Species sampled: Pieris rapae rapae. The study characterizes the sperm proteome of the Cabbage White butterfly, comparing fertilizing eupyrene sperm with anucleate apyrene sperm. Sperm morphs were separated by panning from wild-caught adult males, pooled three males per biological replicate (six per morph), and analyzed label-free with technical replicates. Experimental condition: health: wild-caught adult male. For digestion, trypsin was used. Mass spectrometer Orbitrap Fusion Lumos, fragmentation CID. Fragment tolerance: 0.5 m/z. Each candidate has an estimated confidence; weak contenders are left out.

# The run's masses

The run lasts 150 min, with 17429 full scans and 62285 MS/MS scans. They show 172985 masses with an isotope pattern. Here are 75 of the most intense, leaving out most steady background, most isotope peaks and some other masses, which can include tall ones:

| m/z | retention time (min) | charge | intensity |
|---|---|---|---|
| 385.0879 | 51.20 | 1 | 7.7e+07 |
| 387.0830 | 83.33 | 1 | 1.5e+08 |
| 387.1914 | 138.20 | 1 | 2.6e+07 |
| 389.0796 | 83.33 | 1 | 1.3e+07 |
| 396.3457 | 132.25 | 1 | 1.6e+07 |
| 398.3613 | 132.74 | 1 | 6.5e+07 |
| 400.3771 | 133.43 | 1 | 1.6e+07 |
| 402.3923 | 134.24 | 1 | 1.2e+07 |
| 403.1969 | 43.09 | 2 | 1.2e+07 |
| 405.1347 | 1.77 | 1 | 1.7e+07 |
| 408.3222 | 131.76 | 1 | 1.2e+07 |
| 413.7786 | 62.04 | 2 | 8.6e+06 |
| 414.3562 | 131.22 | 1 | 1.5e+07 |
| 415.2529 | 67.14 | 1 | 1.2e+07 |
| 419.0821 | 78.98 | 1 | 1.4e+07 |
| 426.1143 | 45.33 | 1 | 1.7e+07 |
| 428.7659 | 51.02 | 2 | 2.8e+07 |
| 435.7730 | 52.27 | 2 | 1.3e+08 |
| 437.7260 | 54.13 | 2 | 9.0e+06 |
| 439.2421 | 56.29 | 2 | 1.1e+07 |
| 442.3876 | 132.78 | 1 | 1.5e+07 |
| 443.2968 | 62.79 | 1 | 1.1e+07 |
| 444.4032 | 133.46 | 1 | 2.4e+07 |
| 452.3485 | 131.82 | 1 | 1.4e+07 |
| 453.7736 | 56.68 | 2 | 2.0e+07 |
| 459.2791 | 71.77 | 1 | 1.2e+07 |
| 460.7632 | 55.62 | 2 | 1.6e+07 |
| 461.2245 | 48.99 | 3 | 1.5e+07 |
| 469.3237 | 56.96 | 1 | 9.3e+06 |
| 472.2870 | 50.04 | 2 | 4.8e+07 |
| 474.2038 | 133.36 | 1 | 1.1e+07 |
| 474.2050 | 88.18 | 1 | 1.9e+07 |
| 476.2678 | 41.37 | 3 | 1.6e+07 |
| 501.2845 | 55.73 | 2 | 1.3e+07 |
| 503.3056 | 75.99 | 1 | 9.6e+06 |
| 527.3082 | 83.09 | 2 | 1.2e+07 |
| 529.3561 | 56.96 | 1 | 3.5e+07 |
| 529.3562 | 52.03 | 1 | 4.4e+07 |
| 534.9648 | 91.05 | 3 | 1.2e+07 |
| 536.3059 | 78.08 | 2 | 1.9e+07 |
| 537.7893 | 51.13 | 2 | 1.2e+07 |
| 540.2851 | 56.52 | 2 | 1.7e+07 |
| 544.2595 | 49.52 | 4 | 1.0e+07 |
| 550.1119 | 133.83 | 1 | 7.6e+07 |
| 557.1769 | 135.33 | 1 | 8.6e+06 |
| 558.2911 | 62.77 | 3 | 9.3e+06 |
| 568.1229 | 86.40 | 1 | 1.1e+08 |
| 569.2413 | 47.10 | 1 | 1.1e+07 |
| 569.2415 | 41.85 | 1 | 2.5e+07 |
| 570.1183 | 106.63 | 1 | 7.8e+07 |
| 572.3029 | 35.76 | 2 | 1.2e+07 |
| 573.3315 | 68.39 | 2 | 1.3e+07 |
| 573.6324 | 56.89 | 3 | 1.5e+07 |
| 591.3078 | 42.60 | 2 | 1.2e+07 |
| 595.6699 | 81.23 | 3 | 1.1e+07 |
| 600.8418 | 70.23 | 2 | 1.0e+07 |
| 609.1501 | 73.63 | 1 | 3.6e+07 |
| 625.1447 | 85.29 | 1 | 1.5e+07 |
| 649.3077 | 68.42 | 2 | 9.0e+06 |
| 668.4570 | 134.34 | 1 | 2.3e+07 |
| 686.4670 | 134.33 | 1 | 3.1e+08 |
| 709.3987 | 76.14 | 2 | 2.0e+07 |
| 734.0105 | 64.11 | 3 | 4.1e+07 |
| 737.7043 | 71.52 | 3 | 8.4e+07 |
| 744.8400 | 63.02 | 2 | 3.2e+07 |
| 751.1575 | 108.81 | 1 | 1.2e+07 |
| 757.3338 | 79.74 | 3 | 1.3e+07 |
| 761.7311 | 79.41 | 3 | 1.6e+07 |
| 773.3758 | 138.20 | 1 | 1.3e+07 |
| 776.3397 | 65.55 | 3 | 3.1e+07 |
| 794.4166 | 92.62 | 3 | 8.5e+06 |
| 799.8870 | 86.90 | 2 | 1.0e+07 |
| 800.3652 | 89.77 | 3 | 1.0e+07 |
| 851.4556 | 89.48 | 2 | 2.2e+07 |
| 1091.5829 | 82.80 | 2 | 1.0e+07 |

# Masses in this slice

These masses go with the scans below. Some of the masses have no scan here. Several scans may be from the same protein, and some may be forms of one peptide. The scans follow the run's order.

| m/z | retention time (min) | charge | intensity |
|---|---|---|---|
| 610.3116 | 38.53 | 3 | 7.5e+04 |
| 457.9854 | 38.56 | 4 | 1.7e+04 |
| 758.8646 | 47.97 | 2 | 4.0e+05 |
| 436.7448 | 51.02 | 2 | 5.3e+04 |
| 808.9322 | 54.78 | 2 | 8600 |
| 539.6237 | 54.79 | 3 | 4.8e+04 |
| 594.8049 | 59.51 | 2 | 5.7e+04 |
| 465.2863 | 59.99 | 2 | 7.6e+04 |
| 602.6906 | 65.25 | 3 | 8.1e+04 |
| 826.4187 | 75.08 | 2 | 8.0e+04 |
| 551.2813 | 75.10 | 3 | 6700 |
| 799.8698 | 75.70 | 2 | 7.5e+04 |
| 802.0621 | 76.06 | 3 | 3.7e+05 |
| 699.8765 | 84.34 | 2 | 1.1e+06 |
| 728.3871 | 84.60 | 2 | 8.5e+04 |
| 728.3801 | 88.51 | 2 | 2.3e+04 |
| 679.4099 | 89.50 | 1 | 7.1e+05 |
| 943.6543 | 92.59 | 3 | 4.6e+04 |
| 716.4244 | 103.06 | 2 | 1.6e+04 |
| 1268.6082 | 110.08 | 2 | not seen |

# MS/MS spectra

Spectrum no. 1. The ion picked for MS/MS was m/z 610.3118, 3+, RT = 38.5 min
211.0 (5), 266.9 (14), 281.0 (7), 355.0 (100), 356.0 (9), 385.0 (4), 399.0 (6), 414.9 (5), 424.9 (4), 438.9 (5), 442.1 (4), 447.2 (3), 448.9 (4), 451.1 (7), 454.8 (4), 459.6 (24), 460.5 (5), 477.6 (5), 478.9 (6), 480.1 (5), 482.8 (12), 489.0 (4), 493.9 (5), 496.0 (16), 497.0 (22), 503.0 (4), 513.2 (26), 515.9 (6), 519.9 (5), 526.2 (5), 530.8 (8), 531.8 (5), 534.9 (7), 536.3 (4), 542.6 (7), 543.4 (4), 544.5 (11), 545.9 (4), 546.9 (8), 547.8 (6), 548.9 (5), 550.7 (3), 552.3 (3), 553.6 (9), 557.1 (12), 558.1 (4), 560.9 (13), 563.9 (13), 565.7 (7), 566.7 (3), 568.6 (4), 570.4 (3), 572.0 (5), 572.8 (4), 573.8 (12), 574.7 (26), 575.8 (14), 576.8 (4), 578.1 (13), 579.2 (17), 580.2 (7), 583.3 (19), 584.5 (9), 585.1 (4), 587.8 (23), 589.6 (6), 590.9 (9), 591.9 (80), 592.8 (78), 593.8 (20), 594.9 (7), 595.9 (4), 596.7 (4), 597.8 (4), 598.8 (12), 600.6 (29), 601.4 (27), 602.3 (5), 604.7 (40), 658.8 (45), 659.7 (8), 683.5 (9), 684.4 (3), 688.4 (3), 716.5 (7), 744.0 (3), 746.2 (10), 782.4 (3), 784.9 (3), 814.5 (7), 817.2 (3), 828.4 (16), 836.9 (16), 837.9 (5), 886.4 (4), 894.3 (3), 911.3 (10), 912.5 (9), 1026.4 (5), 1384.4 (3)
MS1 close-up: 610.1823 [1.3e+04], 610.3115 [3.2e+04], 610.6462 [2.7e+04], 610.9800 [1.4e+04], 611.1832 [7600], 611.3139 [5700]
Peak assignments:
ion	m/z
y7 2+	459.6
y9 2+ +VE	573.8
y11 2+ +IG	658.8
y12 2+ +D	716.5
y14 2+ +LQ	836.9
b6	683.5
b7 +V	782.4
b8 +E	911.3
b10 2+ +NT	563.9
b4 or b9 2+	513.2
parent-H2O 3+	604.7
b6 iso1	684.4
ID: RLQDIGVENTEENRR, probability 99%

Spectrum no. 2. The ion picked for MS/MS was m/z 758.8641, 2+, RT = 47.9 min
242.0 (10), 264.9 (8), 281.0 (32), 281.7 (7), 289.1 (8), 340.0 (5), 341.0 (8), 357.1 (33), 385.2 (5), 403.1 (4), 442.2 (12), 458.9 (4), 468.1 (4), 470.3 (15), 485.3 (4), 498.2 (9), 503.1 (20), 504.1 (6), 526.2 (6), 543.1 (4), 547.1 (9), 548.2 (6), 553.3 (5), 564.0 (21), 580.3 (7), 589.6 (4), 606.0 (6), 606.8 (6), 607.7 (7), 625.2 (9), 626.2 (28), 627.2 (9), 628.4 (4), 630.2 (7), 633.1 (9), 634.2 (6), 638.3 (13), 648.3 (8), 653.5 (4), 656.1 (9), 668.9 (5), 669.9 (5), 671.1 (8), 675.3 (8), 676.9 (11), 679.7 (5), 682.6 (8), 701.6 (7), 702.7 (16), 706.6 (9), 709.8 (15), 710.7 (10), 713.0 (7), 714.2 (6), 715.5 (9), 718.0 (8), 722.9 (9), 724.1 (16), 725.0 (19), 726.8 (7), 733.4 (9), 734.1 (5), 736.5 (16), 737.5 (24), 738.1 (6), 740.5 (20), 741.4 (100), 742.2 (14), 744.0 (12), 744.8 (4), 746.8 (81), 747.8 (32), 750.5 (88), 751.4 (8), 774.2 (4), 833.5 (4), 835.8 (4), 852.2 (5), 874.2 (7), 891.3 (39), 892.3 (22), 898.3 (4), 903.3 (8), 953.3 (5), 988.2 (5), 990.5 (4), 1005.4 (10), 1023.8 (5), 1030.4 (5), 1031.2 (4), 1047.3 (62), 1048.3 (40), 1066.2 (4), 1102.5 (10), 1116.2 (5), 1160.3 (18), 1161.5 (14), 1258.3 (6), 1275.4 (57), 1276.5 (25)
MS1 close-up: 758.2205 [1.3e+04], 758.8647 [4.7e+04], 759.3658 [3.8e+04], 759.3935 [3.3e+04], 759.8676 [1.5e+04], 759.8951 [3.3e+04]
Peak assignments:
ion	m/z
y2 +NR	289.1
y4 +EE	547.1
y7 +ENT	891.3
y9 +GV	1047.3
y10 +I	1160.3
y11 +D	1275.4
y11 2+	638.3
y12 2+ +Q	702.7
b2 +LQ	242.0
b3 +D	357.1
b4 +I	470.3
b6 +GV	626.2
y5-H2O	630.2
y7-NH3	874.2
y9-NH3	1030.4
b3-NH3	340.0
b9-NH3	953.3
a4	442.2
b6 iso1	627.2
y7 iso1	892.3
y9-NH3 iso1	1031.2
y9 iso1	1048.3
y10 iso1	1161.5
y11 iso1	1276.5
ID: LQDIGVENTEENR, probability 99%

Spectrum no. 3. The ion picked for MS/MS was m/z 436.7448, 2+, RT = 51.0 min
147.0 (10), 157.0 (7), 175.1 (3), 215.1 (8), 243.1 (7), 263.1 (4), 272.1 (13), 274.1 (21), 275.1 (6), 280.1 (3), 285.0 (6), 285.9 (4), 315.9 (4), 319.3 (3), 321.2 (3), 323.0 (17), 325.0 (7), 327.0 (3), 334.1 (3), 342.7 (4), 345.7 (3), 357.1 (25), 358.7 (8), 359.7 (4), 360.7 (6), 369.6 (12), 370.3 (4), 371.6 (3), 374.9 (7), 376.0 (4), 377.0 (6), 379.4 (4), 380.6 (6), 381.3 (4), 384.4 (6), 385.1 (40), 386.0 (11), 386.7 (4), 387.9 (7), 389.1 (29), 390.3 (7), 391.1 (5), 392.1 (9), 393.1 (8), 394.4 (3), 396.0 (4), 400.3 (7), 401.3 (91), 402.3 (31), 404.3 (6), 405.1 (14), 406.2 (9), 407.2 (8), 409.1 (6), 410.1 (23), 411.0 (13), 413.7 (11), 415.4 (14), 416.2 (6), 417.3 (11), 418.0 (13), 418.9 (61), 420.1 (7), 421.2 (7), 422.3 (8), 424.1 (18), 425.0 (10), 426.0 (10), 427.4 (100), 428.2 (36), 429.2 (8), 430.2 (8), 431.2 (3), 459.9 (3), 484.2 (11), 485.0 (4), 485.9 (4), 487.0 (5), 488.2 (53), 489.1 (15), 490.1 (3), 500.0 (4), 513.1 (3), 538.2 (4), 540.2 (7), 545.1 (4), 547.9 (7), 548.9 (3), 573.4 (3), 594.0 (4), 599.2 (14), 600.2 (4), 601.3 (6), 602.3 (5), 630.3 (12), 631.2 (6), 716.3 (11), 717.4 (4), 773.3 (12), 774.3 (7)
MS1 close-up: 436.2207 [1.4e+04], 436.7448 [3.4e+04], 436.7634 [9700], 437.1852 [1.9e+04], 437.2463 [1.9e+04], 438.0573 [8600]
Peak assignments:
ion	m/z
y1 +R	175.1
y2 +V	274.1
y3 +D	389.1
y4 +V	488.2
y5 +I	601.3
y6 +D	716.3
y6 2+	358.7
y7 +G	773.3
b3 +VGD	272.1
b4 +I	385.1
b5 +V	484.2
b6 +D	599.2
parent-H2O 2+	427.4
b4 iso1	386.0
y4 iso1	489.1
b6 iso1	600.2
y6 iso1	717.4
y7 iso1	774.3
ID: VGDIVDVR, probability 50% or VGDLVDVR, probability 50%
Mass alone cannot separate the I and L versions.

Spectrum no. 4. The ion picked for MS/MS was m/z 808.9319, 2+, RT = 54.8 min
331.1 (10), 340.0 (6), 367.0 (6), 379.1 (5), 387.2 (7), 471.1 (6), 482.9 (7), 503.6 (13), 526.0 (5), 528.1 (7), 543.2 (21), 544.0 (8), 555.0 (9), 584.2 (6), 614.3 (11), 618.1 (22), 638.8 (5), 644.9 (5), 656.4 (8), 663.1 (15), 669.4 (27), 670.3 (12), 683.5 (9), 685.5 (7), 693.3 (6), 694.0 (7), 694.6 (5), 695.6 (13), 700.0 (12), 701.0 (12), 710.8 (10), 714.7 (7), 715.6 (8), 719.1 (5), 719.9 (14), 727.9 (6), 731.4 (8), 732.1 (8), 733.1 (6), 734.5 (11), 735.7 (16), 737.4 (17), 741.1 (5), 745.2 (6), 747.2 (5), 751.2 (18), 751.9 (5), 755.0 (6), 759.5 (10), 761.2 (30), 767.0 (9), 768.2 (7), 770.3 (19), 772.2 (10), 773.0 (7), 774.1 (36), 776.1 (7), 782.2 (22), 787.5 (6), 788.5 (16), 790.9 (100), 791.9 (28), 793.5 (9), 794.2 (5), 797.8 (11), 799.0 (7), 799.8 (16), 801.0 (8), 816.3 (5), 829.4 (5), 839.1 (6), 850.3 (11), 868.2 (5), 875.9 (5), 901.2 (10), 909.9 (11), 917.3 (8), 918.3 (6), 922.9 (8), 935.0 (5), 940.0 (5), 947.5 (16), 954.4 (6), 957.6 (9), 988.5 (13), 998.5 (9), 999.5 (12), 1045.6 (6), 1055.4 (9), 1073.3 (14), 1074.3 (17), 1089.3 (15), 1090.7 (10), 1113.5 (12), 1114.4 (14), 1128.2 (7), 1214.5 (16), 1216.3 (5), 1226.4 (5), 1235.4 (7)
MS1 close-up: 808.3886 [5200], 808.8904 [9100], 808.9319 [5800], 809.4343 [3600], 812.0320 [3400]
Peak assignments:
ion	m/z
y5	618.1
y6 +L	731.4
y8 +AD	917.3
y9 +A	988.5
y10 +T	1089.3
b5	528.1
b10	999.5
b11 +D	1114.4
y7-NH3	829.4
b9-H2O	868.2
parent-H2O 2+	799.8
y8 iso1	918.3
ID: NLSNVTAADLDTVKR, probability 90%

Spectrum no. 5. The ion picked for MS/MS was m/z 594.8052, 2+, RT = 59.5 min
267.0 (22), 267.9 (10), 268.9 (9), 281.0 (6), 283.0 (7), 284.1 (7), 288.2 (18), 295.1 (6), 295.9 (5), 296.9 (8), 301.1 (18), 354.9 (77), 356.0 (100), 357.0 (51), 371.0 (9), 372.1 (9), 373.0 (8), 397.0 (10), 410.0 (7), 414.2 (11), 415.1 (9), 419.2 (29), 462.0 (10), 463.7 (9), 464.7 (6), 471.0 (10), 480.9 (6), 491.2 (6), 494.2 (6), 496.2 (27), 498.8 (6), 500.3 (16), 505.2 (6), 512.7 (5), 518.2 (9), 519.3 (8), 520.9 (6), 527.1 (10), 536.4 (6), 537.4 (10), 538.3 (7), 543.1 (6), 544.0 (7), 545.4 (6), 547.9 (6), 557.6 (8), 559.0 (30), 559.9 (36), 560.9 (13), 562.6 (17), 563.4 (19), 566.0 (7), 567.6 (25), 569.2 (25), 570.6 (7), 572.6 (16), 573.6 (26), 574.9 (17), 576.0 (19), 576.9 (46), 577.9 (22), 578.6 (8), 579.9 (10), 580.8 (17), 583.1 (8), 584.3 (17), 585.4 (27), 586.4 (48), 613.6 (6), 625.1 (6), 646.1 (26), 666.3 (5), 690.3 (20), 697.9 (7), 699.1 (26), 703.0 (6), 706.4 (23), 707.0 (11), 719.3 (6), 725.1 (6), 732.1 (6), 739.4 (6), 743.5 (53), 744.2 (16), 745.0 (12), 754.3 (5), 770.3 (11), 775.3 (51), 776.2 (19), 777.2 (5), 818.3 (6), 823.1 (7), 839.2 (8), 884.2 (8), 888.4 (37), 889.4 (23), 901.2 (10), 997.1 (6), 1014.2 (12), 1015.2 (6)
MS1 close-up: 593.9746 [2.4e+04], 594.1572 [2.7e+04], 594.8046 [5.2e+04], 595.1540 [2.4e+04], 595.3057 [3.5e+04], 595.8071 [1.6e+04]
Peak assignments:
ion	m/z
y2 +IR	288.2
y3 +M	419.2
y4 +V	518.2
y5 +Q	646.1
y6 +E	775.3
y7 +I	888.4
b3 +NGE	301.1
b4 +I	414.2
b5 +E	543.1
b7 +QV	770.3
b8 +M	901.2
b9 +I	1014.2
b3-H2O	283.0
b3-NH3	284.1
b4-NH3	397.0
b8-NH3	884.2
y4-H2O or y8-H2O 2+	500.3
y6 iso1	776.2
y7 iso1	889.4
b9 iso1	1015.2
ID: NGEIEQVMIR, probability 99%

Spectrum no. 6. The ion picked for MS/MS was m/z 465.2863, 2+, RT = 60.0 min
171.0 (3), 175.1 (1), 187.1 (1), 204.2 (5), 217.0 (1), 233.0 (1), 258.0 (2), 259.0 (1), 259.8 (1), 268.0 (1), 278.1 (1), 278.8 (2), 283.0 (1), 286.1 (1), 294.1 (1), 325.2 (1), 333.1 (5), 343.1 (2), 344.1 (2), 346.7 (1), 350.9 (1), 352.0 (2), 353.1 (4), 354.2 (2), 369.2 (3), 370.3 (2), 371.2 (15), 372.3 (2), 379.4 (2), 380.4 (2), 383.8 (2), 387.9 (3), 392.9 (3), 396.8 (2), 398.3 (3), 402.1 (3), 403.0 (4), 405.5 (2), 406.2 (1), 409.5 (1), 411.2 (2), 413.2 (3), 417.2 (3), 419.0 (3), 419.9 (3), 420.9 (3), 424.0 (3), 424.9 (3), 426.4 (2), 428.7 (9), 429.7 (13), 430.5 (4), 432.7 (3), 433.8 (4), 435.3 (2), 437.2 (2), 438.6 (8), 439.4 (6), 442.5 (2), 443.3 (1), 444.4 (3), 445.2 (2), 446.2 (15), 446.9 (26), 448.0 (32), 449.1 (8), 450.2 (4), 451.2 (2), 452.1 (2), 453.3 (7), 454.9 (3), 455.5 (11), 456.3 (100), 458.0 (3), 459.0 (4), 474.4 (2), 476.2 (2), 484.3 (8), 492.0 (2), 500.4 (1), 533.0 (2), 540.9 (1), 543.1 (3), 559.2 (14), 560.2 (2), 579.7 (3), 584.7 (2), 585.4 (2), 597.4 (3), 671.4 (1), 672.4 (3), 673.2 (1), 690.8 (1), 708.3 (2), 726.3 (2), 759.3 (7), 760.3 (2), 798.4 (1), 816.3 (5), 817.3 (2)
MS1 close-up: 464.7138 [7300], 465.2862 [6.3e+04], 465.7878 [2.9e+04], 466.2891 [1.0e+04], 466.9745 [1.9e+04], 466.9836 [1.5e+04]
Peak assignments:
ion	m/z
y2 +GK	204.2
y3 +E	333.1
y4 +I	446.2
y5 +I	559.2
y6 +L	672.4
y7 +S	759.3
y8 +G	816.3
b2 +LG	171.0
b3 +S	258.0
b4 +L	371.2
b5 +I	484.3
b6 +I	597.4
b7 +E	726.3
b4-H2O	353.1
parent-H2O 2+	456.3
b4 iso1	372.3
y5 iso1	560.2
y7 iso1	760.3
y8 iso1	817.3
ID: LGSLIIEGK, probability 99%

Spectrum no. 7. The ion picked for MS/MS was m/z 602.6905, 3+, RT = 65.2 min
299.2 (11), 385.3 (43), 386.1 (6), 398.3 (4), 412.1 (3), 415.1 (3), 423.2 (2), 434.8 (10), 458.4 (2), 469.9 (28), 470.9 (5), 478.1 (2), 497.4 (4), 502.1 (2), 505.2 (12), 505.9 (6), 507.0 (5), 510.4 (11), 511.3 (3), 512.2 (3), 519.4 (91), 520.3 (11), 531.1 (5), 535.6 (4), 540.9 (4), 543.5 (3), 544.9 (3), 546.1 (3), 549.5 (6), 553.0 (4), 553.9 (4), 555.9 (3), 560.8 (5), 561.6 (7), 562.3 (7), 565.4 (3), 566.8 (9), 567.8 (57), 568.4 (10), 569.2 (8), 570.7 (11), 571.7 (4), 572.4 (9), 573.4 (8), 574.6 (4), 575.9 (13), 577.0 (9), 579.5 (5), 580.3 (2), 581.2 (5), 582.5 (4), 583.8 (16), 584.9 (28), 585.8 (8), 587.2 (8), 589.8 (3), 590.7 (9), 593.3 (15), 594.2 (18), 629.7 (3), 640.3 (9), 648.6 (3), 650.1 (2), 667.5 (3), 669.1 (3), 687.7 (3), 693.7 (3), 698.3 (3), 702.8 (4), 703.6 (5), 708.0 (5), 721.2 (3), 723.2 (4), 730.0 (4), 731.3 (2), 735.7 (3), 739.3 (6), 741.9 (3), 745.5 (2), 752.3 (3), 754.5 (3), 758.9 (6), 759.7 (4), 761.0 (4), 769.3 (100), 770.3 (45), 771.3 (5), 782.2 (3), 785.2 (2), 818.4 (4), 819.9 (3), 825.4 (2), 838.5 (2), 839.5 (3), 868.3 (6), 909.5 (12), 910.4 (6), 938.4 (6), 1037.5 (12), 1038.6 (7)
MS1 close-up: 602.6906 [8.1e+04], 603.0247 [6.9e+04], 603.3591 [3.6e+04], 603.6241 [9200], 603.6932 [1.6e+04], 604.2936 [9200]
Peak assignments:
ion	m/z
y7	769.3
y7 2+	385.3
y8 2+ +V	434.8
b3 +VAK	299.2
b8	825.4
b9 +I	938.4
b9 2+	469.9
b10 +V	1037.5
b10 2+	519.4
b11 2+ +P	567.8
b6-NH3	593.3
b10-H2O 2+	510.4
y7 iso1	770.3
b10 iso1	1038.6
ID: VAKPTLSQIVPVNGNLR, probability 99%

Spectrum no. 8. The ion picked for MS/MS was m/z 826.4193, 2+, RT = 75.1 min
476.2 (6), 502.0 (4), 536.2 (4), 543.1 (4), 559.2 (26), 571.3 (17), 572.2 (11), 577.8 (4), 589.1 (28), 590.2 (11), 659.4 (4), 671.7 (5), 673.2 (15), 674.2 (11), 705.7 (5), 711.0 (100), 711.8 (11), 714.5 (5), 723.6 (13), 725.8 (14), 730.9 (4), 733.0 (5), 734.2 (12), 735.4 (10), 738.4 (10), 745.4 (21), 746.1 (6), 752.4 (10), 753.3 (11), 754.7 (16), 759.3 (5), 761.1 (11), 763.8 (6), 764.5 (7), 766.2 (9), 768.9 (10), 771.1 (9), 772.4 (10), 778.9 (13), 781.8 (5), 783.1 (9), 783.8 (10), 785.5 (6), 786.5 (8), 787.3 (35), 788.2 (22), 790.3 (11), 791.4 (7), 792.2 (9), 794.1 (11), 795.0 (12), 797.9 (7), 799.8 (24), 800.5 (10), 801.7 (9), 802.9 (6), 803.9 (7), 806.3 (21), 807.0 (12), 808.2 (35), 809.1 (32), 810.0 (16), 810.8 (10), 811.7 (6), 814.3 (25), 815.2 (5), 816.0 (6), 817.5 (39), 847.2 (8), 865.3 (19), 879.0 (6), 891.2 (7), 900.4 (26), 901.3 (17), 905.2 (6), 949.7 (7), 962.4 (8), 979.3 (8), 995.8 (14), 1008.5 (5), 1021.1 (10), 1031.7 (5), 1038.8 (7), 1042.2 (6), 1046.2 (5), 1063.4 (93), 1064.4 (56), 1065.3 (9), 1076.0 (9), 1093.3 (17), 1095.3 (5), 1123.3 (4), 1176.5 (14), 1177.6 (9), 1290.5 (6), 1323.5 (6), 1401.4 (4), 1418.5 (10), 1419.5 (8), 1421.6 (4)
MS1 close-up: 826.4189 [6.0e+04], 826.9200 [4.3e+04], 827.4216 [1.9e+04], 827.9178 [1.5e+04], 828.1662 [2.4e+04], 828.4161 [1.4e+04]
Peak assignments:
ion	m/z
y5	559.2
y6 +N	673.2
y7 +N	787.3
y8 +I	900.4
y9 +Y	1063.4
y10 +I	1176.5
y12 2+ +PF	711.0
b5	476.2
b6 +I	589.1
b7 +Y	752.4
b8 +I	865.3
b9 +N	979.3
b10 +N	1093.3
b13 +PVE	1418.5
b6-H2O	571.3
b7-H2O	734.2
b9-NH3	962.4
parent-H2O 2+	817.5
b6 iso1	590.2
y7 iso1	788.2
y8 iso1	901.3
y9 iso1	1064.4
y10 iso1	1177.6
b13 iso1	1419.5
ID: SGSPFIYINNPVESK, probability 99%

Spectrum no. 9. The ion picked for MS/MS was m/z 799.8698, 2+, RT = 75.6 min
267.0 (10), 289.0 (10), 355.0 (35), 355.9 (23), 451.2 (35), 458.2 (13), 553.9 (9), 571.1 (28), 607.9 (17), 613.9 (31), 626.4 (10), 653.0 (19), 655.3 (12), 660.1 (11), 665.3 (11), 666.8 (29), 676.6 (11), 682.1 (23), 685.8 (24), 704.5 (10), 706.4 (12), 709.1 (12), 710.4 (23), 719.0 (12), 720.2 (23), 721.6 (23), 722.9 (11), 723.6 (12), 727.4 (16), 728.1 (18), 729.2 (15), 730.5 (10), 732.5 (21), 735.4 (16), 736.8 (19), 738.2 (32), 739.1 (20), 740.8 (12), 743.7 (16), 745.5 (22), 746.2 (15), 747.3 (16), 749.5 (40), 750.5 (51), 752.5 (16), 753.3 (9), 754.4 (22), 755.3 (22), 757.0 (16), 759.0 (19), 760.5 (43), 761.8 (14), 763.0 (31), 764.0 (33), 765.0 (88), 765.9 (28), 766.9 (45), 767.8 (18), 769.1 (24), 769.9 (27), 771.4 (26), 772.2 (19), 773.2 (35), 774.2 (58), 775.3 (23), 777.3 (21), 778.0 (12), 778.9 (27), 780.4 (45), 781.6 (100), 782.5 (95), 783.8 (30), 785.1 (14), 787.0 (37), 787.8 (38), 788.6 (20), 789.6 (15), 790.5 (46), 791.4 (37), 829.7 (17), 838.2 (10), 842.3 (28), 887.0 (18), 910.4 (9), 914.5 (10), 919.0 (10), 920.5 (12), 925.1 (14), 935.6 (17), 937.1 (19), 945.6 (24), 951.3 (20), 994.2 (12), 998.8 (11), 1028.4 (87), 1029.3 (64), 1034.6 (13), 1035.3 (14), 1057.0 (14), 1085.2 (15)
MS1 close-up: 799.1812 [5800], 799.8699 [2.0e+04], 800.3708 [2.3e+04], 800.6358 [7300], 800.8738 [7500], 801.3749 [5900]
Peak assignments:
ion	m/z
y3 +YLR	451.2
y5 +NY	728.1
y6 +N	842.3
y7 +W	1028.4
b4	458.2
b5 +I	571.1
parent-H2O 2+	790.5
y7 iso1	1029.3
ID: NDNNIWNNYYLR, probability 90%

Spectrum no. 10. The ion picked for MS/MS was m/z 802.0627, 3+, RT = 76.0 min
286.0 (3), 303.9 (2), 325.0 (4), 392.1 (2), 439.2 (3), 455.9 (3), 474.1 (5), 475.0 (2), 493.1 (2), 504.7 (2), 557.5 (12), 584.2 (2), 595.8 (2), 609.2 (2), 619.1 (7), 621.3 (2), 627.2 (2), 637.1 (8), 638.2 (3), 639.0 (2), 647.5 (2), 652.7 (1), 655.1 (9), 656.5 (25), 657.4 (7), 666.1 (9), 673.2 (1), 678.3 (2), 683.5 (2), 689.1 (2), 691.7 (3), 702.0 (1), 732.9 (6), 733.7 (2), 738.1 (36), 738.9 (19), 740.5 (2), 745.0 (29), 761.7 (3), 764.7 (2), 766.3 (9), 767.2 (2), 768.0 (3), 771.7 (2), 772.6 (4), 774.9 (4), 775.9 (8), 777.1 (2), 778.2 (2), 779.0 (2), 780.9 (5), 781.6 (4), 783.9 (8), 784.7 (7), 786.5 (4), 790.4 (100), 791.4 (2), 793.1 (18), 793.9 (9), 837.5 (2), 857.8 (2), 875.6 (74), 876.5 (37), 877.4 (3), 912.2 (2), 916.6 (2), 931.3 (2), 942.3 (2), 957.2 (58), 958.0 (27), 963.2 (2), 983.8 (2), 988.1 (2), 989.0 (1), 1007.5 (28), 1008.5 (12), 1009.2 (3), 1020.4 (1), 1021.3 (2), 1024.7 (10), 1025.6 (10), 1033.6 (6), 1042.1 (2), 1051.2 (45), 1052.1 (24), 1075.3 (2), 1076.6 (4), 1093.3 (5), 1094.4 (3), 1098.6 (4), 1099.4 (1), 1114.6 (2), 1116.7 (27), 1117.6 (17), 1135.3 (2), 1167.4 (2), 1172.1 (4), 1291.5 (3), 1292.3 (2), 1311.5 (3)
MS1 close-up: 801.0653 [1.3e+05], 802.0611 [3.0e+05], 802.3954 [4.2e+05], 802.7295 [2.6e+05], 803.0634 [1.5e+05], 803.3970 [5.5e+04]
Peak assignments:
ion	m/z
y9 2+	557.5
y11 2+ +PT	656.5
y12 2+ +Y	738.1
y14 2+ +FQ	875.6
y15 2+ +Y	957.2
y16 2+ +T	1007.5
y17 2+ +S	1051.2
y18 2+ +M	1116.7
y18 3+	745.0
b6	655.1
b9 +FQY	1093.3
b11 +PT	1291.5
y13-H2O 2+	793.1
b3-H2O	286.0
b5-H2O	474.1
b6-H2O or b11-H2O 2+	637.1
b5-H2O iso1	475.0
b9 iso1	1094.4
ID: ATMSTYFQYPTPEIQEELKK, probability 99%

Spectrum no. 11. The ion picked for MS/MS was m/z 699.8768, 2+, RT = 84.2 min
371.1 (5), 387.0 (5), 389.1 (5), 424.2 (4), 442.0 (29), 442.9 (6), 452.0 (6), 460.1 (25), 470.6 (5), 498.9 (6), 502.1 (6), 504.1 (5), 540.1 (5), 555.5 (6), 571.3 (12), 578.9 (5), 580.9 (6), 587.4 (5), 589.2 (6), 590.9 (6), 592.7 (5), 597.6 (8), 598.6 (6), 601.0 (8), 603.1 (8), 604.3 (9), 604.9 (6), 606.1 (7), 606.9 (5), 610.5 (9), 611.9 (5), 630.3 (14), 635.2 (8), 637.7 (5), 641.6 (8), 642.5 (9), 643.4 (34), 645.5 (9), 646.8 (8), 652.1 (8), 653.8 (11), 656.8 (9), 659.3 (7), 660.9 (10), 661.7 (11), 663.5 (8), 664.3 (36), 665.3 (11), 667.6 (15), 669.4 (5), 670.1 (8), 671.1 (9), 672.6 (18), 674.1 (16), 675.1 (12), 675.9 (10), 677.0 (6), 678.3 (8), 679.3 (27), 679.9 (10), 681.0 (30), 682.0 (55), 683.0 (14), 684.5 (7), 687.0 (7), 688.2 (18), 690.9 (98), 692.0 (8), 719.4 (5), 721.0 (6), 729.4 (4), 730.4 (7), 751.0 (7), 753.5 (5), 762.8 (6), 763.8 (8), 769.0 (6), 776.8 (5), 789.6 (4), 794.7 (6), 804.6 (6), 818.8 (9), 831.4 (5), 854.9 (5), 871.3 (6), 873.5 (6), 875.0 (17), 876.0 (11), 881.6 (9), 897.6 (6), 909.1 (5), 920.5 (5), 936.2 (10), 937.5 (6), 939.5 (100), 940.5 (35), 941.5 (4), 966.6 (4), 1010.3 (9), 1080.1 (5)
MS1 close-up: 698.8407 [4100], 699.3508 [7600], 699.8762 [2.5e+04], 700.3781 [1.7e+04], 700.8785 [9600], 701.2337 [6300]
Peak assignments:
ion	m/z
y3 +LEK	389.1
y4 +L	502.1
y5 +Q	630.3
y6 +V	729.4
y8 +PL	939.5
y12 2+	664.3
b5	460.1
b7 +PL	670.1
b10 +VQL	1010.3
b5-H2O	442.0
b7-H2O	652.1
parent-H2O 2+	690.9
b5-H2O iso1	442.9
y8 iso1	940.5
ID: ADDGTPLVQLLEK, probability 98%

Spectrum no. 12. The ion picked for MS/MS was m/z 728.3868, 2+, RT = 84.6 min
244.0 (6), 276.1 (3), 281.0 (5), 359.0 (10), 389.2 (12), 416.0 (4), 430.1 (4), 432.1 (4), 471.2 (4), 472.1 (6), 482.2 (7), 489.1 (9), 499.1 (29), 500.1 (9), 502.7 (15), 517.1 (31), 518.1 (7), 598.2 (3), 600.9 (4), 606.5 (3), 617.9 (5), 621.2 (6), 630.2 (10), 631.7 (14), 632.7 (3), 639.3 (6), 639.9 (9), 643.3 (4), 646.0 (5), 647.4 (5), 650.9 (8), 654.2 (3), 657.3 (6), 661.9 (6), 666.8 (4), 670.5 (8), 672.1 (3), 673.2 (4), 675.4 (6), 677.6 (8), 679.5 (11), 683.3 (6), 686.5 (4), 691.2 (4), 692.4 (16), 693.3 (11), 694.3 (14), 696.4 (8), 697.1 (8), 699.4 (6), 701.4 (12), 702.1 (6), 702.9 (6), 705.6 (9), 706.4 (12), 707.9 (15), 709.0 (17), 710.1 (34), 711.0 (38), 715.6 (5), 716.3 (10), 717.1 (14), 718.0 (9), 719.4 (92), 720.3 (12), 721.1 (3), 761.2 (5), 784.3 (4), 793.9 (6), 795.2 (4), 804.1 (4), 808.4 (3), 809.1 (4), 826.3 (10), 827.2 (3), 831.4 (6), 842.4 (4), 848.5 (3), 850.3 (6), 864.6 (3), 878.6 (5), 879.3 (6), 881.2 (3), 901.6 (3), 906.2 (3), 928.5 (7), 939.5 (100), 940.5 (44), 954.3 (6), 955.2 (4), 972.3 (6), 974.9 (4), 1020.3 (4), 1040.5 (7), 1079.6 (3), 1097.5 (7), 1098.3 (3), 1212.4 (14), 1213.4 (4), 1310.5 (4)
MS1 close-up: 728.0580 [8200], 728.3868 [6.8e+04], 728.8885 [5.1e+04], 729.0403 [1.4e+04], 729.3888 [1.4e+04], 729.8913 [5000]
Against scan 11, the neutral mass is about 57.02 Da heavier. Recurring here: that scan's y3, y5 and y8. Moved by the same mass: scan 11's b5 to 517.1.
Peak assignments:
ion	m/z
y2 +EK	276.1
y3 +L	389.2
y5 +QL	630.2
y7 +LV	842.4
y8 +P	939.5
y9 +T	1040.5
y11 +DG	1212.4
b2 +(+57.02)-AD	244.0
b3 +D	359.0
b4 +G	416.0
b5 +T	517.1
b8 +PLV	826.3
b9 +Q	954.3
y10-H2O	1079.6
b5-H2O	499.1
a5	489.1
parent-H2O 2+	719.4
b5-H2O iso1	500.1
b5 iso1	518.1
b8 iso1	827.2
y8 iso1	940.5
b9 iso1	955.2
y11 iso1	1213.4
ID: (+57.02)-ADDGTPLVQLLEK, probability 70%

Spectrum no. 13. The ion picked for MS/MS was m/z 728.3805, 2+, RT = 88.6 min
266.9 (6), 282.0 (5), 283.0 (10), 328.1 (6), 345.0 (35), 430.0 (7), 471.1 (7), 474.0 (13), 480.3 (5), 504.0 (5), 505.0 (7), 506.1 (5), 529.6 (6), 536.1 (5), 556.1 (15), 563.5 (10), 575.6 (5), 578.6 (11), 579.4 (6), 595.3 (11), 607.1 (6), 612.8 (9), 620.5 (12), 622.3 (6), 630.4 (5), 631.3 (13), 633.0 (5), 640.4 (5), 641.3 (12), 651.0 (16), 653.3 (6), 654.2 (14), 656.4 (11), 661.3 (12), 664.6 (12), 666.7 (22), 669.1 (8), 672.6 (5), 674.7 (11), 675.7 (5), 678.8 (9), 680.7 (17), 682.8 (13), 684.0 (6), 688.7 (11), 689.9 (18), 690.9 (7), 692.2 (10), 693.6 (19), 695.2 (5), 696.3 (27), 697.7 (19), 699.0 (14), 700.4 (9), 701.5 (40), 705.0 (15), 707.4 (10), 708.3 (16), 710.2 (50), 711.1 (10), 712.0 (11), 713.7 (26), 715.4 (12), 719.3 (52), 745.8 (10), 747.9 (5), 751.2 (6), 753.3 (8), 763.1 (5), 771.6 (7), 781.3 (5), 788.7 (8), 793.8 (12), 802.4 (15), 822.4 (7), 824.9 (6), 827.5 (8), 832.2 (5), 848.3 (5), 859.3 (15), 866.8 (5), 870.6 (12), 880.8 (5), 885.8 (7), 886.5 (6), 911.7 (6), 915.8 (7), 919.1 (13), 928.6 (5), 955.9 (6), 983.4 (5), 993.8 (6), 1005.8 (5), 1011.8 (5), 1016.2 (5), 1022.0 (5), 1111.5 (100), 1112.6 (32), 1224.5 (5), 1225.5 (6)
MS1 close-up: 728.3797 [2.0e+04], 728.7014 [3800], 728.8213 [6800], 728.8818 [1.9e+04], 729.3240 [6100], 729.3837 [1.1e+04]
Peak assignments:
ion	m/z
y5	701.5
y6 +T	802.4
y9 +PIV	1111.5
y9 2+	556.1
y10 +L	1224.5
y10 2+	612.8
b3 +C(+57.02)AL	345.0
b6 +PIV	654.2
parent-H2O 2+	719.3
y9 iso1	1112.6
ID: C(+57.02)ALPIVTYLDYK, probability 85%

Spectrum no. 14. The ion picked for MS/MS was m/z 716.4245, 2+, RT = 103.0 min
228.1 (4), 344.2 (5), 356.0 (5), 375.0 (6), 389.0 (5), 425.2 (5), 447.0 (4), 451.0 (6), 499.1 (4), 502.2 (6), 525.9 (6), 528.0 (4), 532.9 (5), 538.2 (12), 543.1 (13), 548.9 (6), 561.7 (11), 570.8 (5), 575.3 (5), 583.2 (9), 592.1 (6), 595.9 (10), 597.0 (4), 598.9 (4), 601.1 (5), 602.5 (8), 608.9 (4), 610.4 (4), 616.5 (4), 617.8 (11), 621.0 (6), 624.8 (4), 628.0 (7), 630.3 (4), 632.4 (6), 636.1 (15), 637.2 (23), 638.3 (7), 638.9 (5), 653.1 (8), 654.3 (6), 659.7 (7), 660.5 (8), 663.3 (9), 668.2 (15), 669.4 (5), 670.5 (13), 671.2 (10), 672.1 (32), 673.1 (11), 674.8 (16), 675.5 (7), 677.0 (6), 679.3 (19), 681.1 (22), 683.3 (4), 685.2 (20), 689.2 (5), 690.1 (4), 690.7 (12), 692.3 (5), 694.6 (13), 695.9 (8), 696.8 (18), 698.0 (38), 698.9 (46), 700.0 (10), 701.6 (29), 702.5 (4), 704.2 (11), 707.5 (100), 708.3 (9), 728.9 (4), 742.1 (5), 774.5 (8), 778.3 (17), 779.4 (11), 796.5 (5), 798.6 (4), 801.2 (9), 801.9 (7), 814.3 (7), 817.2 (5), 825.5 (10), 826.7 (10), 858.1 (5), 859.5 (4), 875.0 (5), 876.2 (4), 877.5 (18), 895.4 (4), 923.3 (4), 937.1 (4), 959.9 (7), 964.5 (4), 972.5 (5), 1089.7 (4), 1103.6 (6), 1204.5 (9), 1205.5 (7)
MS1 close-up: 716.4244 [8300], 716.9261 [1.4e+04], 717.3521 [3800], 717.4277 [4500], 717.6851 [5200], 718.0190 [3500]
Peak assignments:
ion	m/z
y4	502.2
y6 +FE	778.3
y7 +V	877.5
y9 +IL	1103.6
y10 +T	1204.5
b2 +QV	228.1
y7-H2O	859.5
b4-NH3	425.2
b5-NH3	538.2
parent-H2O 2+	707.5
y6 iso1	779.4
y10 iso1	1205.5
ID: QVTILVFEILEK, probability 95%

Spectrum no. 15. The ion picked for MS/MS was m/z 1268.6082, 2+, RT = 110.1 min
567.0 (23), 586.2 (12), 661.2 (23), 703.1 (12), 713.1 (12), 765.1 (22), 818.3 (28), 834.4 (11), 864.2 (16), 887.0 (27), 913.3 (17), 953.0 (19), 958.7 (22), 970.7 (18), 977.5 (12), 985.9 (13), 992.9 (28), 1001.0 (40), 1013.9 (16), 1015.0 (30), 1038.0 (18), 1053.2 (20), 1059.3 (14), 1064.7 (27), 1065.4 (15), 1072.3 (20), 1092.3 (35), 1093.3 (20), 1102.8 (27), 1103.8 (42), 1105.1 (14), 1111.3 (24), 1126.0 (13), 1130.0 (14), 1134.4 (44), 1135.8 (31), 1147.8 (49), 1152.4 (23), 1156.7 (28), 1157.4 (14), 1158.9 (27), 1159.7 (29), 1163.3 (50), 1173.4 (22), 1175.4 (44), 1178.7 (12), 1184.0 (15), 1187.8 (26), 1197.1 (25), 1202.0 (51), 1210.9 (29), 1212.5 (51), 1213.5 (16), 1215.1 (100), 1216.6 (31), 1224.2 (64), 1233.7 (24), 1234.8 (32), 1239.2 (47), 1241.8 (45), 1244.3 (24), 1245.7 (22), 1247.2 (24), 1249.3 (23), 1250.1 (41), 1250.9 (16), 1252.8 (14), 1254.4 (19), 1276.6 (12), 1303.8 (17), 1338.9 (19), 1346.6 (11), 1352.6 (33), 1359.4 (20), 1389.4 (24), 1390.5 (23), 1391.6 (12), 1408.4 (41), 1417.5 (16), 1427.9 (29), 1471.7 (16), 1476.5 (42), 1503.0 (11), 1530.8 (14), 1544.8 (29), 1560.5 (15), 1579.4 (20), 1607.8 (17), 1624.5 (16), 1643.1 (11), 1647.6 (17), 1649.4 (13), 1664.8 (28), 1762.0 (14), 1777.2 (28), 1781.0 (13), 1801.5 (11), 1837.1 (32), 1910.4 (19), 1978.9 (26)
Peak assignments:
ion	m/z
y6	765.1
y8 +VI	977.5
y9 +D	1092.3
y10 +A	1163.3
y11 +L	1276.6
y12 +L	1389.4
y21 2+	1147.8
y22 2+ +E	1212.5
b6	661.2
y9 iso1	1093.3
y12 iso1	1390.5
ID: IEFGVDSDGNILLADVIDSDSWR, probability 65%

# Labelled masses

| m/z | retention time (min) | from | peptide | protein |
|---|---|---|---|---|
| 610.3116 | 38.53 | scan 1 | RLQDIGVENTEENRR | Fructose-bisphosphate aldolase (A0A9P0TLL9) |
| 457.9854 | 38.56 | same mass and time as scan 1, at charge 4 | RLQDIGVENTEENRR | Fructose-bisphosphate aldolase (A0A9P0TLL9) |
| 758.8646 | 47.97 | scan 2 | LQDIGVENTEENR | Fructose-bisphosphate aldolase (A0A9P0TLL9) |
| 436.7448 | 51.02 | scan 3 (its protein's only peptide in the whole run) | VGDIVDVR (I or L uncertain) | RING-type E3 ubiquitin transferase (A0A9P0XKV2) (rests on one peptide) |
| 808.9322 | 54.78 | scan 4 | NLSNVTAADLDTVKR | PurE domain-containing protein (A0A9P0XE98) |
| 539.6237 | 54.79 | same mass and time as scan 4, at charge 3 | NLSNVTAADLDTVKR | PurE domain-containing protein (A0A9P0XE98) |
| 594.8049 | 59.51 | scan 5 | NGEIEQVMIR | Uncharacterized protein (A0A220K8I0) |
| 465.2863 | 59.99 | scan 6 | LGSLIIEGK | PurE domain-containing protein (A0A9P0XE98) |
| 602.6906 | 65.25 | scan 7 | VAKPTLSQIVPVNGNLR | Uncharacterized protein (A0A220K8I0) |
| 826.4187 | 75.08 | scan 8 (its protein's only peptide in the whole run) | SGSPFIYINNPVESK | Uncharacterized protein (A0A821RE98) (rests on one peptide) |
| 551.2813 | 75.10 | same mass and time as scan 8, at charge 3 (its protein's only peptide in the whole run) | SGSPFIYINNPVESK | Uncharacterized protein (A0A821RE98) (rests on one peptide) |
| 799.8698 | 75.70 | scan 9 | NDNNIWNNYYLR | Uncharacterized protein (A0A220K8I0) |
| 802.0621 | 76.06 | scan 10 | ATMSTYFQYPTPEIQEELKK | a variant or close relative of Fructose-bisphosphate aldolase (A0A9P0TLL9) |
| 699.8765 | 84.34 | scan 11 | ADDGTPLVQLLEK | Fructose-bisphosphate aldolase (A0A9P0TLL9) |
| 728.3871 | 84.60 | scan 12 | (+57.02)-ADDGTPLVQLLEK (uncertain) | Fructose-bisphosphate aldolase (A0A9P0TLL9), if the peptide is right |
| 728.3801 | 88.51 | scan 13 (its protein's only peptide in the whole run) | C(+57.02)ALPIVTYLDYK | Dynein axonemal assembly factor 1 homolog (A0A9P0XFF5) (rests on one peptide) |
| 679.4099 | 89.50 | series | likely a PEG-type polymer or detergent, in a series with steps of C2H4O | - |
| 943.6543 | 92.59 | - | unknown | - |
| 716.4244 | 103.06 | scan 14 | QVTILVFEILEK | PurE domain-containing protein (A0A9P0XE98) |
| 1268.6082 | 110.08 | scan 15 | IEFGVDSDGNILLADVIDSDSWR (uncertain) | PurE domain-containing protein (A0A9P0XE98), if the peptide is right |

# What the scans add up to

- Scans 1, 2, 10 and 11: 4 peptides of Fructose-bisphosphate aldolase (PIBRA_LOCUS9993, A0A9P0TLL9, Pieris brassicae) or of its close relatives. Scan 12 may belong here too.
- Scans 4, 6 and 14: 3 peptides of PurE domain-containing protein (PIBRA_LOCUS11238, A0A9P0XE98, Pieris brassicae). These scans cover residues 12-20, 170-181 and 235-249 of its 426 residues. Scan 15 may belong here too.
- Scans 5, 7 and 9: 3 peptides of Uncharacterized protein (A0A220K8I0, Pieris rapae). These scans cover residues 27-38, 99-108 and 143-159 of its 212 residues.